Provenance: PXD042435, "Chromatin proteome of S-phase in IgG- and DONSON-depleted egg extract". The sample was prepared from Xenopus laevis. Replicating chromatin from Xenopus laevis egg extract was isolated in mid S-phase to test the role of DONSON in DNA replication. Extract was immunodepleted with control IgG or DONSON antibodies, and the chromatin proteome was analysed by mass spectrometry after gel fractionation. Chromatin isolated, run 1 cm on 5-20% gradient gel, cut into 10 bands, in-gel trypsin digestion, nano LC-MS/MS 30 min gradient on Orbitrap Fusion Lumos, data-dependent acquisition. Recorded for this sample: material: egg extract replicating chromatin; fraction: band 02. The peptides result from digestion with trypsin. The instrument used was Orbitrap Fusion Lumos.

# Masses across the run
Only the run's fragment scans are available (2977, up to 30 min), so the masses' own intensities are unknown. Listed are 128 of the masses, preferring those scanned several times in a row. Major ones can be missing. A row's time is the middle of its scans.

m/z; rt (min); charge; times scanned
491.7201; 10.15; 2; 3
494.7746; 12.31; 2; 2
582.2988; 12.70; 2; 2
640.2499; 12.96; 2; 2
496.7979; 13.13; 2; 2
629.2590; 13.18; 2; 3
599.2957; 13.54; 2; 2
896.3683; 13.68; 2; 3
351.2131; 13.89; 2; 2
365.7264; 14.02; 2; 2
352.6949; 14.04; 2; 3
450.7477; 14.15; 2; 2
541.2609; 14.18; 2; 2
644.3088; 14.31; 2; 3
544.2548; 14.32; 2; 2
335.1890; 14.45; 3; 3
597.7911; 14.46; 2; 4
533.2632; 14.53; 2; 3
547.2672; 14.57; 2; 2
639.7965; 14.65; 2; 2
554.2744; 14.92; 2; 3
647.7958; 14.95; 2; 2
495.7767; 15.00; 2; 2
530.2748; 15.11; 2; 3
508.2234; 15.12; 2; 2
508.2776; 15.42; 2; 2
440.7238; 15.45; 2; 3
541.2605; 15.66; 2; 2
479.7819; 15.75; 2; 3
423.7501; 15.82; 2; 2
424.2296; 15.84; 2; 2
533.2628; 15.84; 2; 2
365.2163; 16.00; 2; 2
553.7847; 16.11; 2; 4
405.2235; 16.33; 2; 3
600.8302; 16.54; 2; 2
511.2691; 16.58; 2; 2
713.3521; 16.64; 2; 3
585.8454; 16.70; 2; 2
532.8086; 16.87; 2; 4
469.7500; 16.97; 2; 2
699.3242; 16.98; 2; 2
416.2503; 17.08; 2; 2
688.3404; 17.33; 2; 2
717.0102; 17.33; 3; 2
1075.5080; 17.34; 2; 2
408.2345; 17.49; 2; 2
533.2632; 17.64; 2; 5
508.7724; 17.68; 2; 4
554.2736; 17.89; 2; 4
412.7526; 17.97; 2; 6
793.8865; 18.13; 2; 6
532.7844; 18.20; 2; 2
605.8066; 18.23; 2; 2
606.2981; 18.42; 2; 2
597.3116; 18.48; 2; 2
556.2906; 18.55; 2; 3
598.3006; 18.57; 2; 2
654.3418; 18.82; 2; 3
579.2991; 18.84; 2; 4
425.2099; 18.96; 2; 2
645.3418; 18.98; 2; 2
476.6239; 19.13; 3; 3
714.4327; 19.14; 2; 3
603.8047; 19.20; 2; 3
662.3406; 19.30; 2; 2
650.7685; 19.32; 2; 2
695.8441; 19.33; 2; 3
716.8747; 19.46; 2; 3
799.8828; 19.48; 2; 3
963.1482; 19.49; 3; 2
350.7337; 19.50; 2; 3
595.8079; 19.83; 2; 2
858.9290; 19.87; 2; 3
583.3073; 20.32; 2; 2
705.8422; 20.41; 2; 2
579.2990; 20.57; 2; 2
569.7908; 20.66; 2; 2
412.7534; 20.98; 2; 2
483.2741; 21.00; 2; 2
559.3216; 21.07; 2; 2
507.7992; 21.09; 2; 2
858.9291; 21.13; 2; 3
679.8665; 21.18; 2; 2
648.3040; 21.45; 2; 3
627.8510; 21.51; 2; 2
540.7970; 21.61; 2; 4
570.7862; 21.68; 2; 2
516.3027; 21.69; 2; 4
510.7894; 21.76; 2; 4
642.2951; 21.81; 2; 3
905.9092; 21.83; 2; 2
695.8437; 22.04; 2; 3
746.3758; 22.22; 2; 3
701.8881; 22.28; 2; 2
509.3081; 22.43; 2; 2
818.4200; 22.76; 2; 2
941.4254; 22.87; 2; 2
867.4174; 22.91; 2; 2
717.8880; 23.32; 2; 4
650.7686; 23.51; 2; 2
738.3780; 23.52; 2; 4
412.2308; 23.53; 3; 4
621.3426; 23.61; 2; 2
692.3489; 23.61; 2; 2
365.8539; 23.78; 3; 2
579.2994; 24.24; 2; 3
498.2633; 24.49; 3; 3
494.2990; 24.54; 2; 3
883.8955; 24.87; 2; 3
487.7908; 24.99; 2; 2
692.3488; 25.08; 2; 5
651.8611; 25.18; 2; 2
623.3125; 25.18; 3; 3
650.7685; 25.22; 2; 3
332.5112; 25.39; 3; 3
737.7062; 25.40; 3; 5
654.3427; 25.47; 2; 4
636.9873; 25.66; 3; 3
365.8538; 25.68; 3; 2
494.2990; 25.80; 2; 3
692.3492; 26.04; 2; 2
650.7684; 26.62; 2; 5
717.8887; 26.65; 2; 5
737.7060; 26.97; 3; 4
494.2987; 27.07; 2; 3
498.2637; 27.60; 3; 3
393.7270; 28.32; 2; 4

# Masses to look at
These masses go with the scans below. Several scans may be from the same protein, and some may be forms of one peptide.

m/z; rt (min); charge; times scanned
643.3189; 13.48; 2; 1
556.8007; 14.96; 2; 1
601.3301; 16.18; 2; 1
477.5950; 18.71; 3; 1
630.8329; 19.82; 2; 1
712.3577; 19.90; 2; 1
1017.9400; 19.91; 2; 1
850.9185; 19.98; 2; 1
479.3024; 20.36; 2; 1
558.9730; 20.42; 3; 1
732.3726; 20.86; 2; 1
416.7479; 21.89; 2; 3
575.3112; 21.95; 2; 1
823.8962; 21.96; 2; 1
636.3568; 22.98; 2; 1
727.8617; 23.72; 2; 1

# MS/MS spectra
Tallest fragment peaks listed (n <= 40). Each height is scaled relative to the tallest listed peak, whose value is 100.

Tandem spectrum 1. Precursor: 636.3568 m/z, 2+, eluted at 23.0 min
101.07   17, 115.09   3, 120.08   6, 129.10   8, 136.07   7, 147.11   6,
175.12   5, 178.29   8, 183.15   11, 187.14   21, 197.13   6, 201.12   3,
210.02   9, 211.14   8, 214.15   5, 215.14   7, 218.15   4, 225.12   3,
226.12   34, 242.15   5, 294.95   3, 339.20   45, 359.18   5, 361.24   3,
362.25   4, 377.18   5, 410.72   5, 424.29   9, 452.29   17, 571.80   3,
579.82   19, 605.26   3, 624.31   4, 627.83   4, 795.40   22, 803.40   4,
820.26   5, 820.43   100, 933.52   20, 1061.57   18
Leading candidate: LPQLPVTNFSR - 99%
Fragment annotation: 101.07 -> immonium Q, 120.08 -> immonium F, 175.12 -> y1, 183.15 -> a2, 197.13 -> internal-PV, 201.12 -> internal-VT, 211.14 -> b2, 214.15 -> internal-QL-CO, 226.12 -> internal-PQ, 242.15 -> internal-QL, 339.20 -> b3, 410.72 -> y7++, 424.29 -> a4, 452.29 -> b4, 579.82 -> y10++, 624.31 -> y5, 803.40 -> y7-NH3, 820.43 -> y7, 933.52 -> y8, 1061.57 -> y9

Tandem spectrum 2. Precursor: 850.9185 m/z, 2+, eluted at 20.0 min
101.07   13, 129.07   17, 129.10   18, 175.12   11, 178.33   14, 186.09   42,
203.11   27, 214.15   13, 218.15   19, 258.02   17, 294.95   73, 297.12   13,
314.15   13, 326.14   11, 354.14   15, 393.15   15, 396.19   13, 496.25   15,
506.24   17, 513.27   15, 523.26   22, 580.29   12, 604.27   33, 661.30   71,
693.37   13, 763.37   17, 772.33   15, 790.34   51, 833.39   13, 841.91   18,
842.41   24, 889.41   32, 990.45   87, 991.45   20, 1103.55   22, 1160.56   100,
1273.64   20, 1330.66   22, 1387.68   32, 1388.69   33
Leading candidate: GAGQGGLGLTVEGPC(+57.02)EAK - 99%
Fragment annotation: 101.07 -> a2, 129.07 -> b2, 129.10 -> y1-H2O, 186.09 -> b3, 218.15 -> y2, 297.12 -> b4-NH3, 314.15 -> b4, 354.14 -> b5-NH3, 523.26 -> b7-H2O, 580.29 -> b8-H2O, 604.27 -> y5, 661.30 -> y6, 693.37 -> b9-H2O, 772.33 -> y7-H2O, 790.34 -> y7, 841.91 -> prec-H2O++, 842.41 -> prec-NH3++, 889.41 -> y8, 990.45 -> y9, 1103.55 -> y10, 1160.56 -> y11, 1273.64 -> y12, 1330.66 -> y13, 1387.68 -> y14, 1388.69 -> y14 M+1

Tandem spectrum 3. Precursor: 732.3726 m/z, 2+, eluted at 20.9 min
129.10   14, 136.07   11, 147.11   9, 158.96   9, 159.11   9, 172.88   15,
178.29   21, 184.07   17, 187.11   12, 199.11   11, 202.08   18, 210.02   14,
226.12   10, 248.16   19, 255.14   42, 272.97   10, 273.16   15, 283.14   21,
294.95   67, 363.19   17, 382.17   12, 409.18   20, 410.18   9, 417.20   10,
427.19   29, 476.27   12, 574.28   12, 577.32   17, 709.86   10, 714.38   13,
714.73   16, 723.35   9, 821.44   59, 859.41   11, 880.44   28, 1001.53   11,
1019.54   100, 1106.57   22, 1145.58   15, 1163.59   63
Leading candidate: GGSVGSPTPFTIDTK - 99%
Fragment annotation: 129.10 -> y1-H2O, 147.11 -> y1, 159.11 -> internal-SV-CO, 184.07 -> b3-H2O, 187.11 -> internal-SV, 199.11 -> internal-PT, 202.08 -> b3, 248.16 -> y2, 283.14 -> b4-H2O, 363.19 -> y3, 427.19 -> b6-H2O, 476.27 -> y4, 574.28 -> internal-PFTID, 577.32 -> y5, 821.44 -> y7, 1001.53 -> y9-H2O, 1019.54 -> y9, 1106.57 -> y10, 1145.58 -> y11-H2O, 1163.59 -> y11

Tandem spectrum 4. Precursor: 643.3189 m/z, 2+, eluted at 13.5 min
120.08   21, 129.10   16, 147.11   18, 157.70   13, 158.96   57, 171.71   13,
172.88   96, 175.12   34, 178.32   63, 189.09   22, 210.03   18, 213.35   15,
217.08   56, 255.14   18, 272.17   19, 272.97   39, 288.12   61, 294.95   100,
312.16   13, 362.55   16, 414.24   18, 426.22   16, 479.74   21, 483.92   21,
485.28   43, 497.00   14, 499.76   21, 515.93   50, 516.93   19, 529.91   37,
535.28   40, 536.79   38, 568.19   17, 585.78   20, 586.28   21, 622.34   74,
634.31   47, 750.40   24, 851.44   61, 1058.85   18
Leading candidate: SEAFTQHAAAPR - 99%
Fragment annotation: 120.08 -> immonium F, 175.12 -> y1, 189.09 -> a2, 217.08 -> b2, 255.14 -> y2-NH3, 272.17 -> y2, 288.12 -> b3, 414.24 -> y4, 426.22 -> y8++, 485.28 -> y5, 499.76 -> y9++, 535.28 -> y10++, 622.34 -> y6, 634.31 -> prec-H2O++, 750.40 -> y7, 851.44 -> y8

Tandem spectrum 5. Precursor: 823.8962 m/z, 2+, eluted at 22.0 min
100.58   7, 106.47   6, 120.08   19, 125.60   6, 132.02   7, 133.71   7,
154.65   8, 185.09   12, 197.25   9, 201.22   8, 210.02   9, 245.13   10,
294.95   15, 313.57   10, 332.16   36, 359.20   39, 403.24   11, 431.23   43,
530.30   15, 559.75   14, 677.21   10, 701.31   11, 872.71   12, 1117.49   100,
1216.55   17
Leading candidate: SPFVVPVTEGC(+57.02)DPSR - 90%
Fragment annotation: 120.08 -> immonium F, 185.09 -> b2, 245.13 -> internal-PF, 332.16 -> b3, 359.20 -> y3, 403.24 -> a4, 431.23 -> b4, 530.30 -> b5, 1117.49 -> y10, 1216.55 -> y11

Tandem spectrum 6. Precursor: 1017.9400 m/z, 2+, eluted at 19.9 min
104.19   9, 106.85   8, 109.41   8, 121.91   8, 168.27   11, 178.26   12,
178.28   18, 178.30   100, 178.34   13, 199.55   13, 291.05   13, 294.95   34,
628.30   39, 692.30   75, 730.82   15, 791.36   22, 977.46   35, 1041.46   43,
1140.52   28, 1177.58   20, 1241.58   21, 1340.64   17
Leading candidate: DNQDGTYTVSYVPDM(+15.99)TGR - 90%
Fragment annotation: 628.30 -> y6-CH4SO, 692.30 -> y6, 791.36 -> y7, 977.46 -> y9-CH4SO, 1041.46 -> y9, 1140.52 -> y10, 1177.58 -> y11-CH4SO, 1241.58 -> y11, 1340.64 -> y12-CH4SO

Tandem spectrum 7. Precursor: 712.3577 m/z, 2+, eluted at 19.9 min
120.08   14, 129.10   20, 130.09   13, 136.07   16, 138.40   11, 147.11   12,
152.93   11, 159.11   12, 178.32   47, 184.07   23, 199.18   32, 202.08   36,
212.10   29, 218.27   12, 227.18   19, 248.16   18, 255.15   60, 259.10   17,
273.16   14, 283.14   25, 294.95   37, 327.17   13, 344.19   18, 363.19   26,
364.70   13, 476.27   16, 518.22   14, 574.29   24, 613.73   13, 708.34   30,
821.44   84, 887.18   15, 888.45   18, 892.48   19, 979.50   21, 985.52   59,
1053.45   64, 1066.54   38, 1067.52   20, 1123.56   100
Leading candidate: GGSVGSSAPFTIDTK - 99%
Fragment annotation: 120.08 -> immonium F, 129.10 -> y1-H2O, 130.09 -> y1-NH3, 147.11 -> y1, 184.07 -> b3-H2O, 202.08 -> b3, 248.16 -> y2, 283.14 -> b4-H2O, 363.19 -> y3, 476.27 -> y4, 574.29 -> internal-PFTID, 821.44 -> y7, 892.48 -> y8, 979.50 -> y9, 1066.54 -> y10, 1123.56 -> y11

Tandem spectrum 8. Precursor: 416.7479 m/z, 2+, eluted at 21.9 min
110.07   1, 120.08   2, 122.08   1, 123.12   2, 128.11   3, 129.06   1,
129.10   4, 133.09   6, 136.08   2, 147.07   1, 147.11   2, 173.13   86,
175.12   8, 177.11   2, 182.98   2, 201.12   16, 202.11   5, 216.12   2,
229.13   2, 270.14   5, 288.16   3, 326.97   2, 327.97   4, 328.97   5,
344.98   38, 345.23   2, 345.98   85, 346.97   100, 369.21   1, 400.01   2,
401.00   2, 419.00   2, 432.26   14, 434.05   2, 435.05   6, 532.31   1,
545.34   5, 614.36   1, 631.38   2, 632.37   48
Leading candidate: SISISVAR - 85%
Fragment annotation: 173.13 -> a2, 175.12 -> y1, 201.12 -> b2, 229.13 -> y2-NH3, 270.14 -> b3-H2O, 288.16 -> b3, 345.23 -> y3, 432.26 -> y4, 545.34 -> y5, 614.36 -> y6-H2O, 632.37 -> y6

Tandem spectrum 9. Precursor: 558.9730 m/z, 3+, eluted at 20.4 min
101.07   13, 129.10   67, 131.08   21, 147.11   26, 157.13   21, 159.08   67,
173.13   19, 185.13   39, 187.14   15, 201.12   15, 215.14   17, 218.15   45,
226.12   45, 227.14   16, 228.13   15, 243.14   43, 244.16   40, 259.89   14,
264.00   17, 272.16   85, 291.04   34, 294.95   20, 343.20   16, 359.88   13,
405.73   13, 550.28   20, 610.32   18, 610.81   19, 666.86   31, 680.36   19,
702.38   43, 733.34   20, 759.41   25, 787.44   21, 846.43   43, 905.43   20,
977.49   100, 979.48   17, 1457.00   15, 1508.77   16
Leading candidate: TGLAINKPAEFTVDAK - 99%
Fragment annotation: 129.10 -> y1-H2O, 131.08 -> a2, 147.11 -> y1, 157.13 -> internal-LA-CO, 159.08 -> b2, 185.13 -> internal-LA, 201.12 -> y2-NH3, 218.15 -> y2, 228.13 -> internal-IN, 243.14 -> internal-NK, 244.16 -> a3, 272.16 -> b3, 343.20 -> b4, 610.32 -> y11++, 610.81 -> y11++ M+1, 666.86 -> y12++, 680.36 -> y6, 702.38 -> y13++, 787.44 -> y15++, 977.49 -> y9

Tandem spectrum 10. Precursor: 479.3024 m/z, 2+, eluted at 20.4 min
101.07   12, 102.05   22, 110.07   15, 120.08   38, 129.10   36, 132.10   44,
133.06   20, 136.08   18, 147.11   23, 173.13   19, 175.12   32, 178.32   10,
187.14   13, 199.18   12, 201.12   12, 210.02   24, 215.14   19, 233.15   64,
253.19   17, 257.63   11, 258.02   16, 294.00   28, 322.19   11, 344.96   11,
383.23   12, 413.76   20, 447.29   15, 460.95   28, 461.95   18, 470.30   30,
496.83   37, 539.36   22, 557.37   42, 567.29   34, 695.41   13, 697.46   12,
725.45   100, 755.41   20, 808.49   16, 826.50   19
Leading candidate: no reliable match

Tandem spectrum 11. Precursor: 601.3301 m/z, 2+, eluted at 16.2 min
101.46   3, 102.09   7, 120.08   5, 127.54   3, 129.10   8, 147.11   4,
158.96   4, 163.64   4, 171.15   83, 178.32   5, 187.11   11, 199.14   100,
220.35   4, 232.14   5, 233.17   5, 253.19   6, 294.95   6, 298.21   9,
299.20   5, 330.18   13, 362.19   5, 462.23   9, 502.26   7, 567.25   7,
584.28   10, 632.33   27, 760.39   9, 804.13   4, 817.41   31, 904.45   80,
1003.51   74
Leading candidate: VVVSGQGLTEGR - 99%
Fragment annotation: 171.15 -> a2, 187.11 -> internal-VS, 199.14 -> b2, 232.14 -> y2, 298.21 -> b3, 462.23 -> y4, 502.26 -> y10++, 632.33 -> y6, 760.39 -> y7, 817.41 -> y8, 904.45 -> y9, 1003.51 -> y10

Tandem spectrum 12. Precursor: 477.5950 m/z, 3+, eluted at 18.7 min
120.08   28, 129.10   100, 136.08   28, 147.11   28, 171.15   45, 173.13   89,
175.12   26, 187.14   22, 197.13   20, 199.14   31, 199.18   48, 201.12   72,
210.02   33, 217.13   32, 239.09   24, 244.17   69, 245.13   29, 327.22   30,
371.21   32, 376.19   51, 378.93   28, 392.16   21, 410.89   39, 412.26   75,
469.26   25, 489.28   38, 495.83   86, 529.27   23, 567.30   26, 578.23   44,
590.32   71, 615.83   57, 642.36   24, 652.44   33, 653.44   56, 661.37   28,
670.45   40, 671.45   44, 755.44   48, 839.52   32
Leading candidate: LSPFM(+15.99)ADIKPAPK - 99%
Fragment annotation: 120.08 -> immonium F, 129.10 -> y1-H2O, 147.11 -> y1, 173.13 -> a2, 201.12 -> b2, 244.17 -> y2, 327.22 -> y6++, 392.16 -> internal-PFM(+15.99), 410.89 -> y11+++, 412.26 -> y4, 567.30 -> y10++, 578.23 -> internal-PFM(+15.99)AD, 615.83 -> y11++, 653.44 -> y6

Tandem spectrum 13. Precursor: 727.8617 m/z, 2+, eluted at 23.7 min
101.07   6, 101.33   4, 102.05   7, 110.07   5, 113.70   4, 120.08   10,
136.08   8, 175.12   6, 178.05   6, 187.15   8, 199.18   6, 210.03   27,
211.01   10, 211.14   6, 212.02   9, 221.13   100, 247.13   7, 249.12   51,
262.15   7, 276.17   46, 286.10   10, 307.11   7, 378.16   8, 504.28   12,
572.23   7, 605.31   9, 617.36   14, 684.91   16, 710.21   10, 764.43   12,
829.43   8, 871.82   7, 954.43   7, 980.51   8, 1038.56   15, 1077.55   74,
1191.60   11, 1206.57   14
Leading candidate: TFEPSEFIIDTR - 99%
Fragment annotation: 102.05 -> immonium E, 120.08 -> immonium F, 175.12 -> y1, 221.13 -> a2, 249.12 -> b2, 276.17 -> y2, 378.16 -> b3, 504.28 -> y4, 617.36 -> y5, 764.43 -> y6, 980.51 -> y8, 1077.55 -> y9

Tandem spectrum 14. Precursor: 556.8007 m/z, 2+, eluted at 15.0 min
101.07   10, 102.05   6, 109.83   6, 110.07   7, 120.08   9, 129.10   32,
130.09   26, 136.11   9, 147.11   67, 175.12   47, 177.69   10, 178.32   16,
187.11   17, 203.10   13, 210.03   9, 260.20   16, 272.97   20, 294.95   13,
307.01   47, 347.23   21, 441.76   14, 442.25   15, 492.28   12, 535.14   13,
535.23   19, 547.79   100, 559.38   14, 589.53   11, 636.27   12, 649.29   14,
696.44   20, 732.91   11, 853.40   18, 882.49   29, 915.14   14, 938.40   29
Leading candidate: ETGEHIVSIK - 99%
Fragment annotation: 102.05 -> a1, 110.07 -> immonium H, 129.10 -> y1-H2O, 130.09 -> y1-NH3, 147.11 -> y1, 187.11 -> internal-VS, 203.10 -> a2, 260.20 -> y2, 347.23 -> y3, 441.76 -> y8++, 492.28 -> y9++, 547.79 -> prec-H2O++, 559.38 -> y5, 649.29 -> b6-H2O, 696.44 -> y6, 853.40 -> b8, 882.49 -> y8

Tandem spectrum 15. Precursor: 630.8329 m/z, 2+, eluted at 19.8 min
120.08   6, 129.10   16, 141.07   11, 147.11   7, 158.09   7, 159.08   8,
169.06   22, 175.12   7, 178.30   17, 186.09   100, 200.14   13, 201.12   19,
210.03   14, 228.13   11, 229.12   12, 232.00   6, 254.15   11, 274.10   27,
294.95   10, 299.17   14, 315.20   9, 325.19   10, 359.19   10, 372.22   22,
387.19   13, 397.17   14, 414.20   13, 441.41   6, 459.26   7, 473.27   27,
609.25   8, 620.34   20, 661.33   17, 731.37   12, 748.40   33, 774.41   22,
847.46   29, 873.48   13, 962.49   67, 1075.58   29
Leading candidate: ANLDVQFTGPAK - 99%
Fragment annotation: 120.08 -> immonium F, 129.10 -> y1-H2O, 141.07 -> internal-TG-H2O, 147.11 -> y1, 158.09 -> a2, 159.08 -> internal-TG, 169.06 -> b2-NH3, 186.09 -> b2, 200.14 -> y2-H2O, 201.12 -> y2-NH3, 228.13 -> internal-NL, 229.12 -> internal-LD, 299.17 -> b3, 315.20 -> y3, 372.22 -> y4, 397.17 -> b4-NH3, 414.20 -> b4, 473.27 -> y5, 620.34 -> y6, 731.37 -> y7-NH3, 748.40 -> y7, 847.46 -> y8, 962.49 -> y9, 1075.58 -> y10

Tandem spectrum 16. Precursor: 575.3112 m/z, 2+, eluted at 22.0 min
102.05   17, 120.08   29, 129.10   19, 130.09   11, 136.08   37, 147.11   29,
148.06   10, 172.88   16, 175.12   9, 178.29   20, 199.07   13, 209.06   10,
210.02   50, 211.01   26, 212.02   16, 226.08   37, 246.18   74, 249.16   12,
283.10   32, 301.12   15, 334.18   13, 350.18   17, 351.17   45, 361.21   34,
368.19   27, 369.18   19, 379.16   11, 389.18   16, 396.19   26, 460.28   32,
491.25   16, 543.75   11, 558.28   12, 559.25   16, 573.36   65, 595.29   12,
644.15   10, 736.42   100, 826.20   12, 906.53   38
Leading candidate: ENGLYIVDVK - 99%
Fragment annotation: 102.05 -> a1, 129.10 -> y1-H2O, 130.09 -> y1-NH3, 136.08 -> immonium Y, 147.11 -> y1, 226.08 -> b2-H2O, 246.18 -> y2, 283.10 -> b3-H2O, 301.12 -> b3, 334.18 -> internal-GLY, 361.21 -> y3, 396.19 -> b4-H2O, 460.28 -> y4, 491.25 -> internal-YIVD, 559.25 -> b5-H2O, 573.36 -> y5, 736.42 -> y6, 906.53 -> y8

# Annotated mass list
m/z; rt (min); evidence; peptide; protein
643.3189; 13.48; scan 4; SEAFTQHAAAPR; Filamin-A isoform X1 (A0A8J1LP05)
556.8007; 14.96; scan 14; ETGEHIVSIK; Filamin-A isoform X1 (A0A8J1LP05)
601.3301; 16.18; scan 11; VVVSGQGLTEGR; Filamin-A isoform X1 (A0A8J1LP05)
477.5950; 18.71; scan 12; LSPFM(+15.99)ADIKPAPK; Filamin-A isoform X1 (A0A8J1LP05)
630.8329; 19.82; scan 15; ANLDVQFTGPAK; Filamin-A isoform X1 (A0A8J1LP05)
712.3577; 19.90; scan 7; GGSVGSSAPFTIDTK; a variant or close relative of Filamin-A isoform X1 (A0A8J1LP05)
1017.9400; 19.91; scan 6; DNQDGTYTVSYVPDM(+15.99)TGR; Filamin-A isoform X1 (A0A8J1LP05)
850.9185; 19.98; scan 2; GAGQGGLGLTVEGPC(+57.02)EAK; Filamin-A isoform X1 (A0A8J1LP05)
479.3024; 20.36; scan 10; unknown; -
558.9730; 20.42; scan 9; TGLAINKPAEFTVDAK; Filamin-A isoform X1 (A0A8J1LP05)
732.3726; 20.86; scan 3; GGSVGSPTPFTIDTK; Filamin-A isoform X1 (A0A8J1LP05)
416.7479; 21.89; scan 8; SISISVAR; -
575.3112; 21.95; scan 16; ENGLYIVDVK; Filamin-A isoform X1 (A0A8J1LP05)
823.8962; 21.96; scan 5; SPFVVPVTEGC(+57.02)DPSR; Filamin-A isoform X1 (A0A8J1LP05)
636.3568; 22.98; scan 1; LPQLPVTNFSR; Filamin-A isoform X1 (A0A8J1LP05)
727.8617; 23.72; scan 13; TFEPSEFIIDTR; Filamin-A isoform X1 (A0A8J1LP05)

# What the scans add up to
- Scans 1, 2, 3, 4, 5, 6, 7, 9, 11, 12, 13, 14, 15 and 16: 14 peptides of Filamin-A isoform X1 (LOC108699999, A0A8J1LP05) or of its close relatives.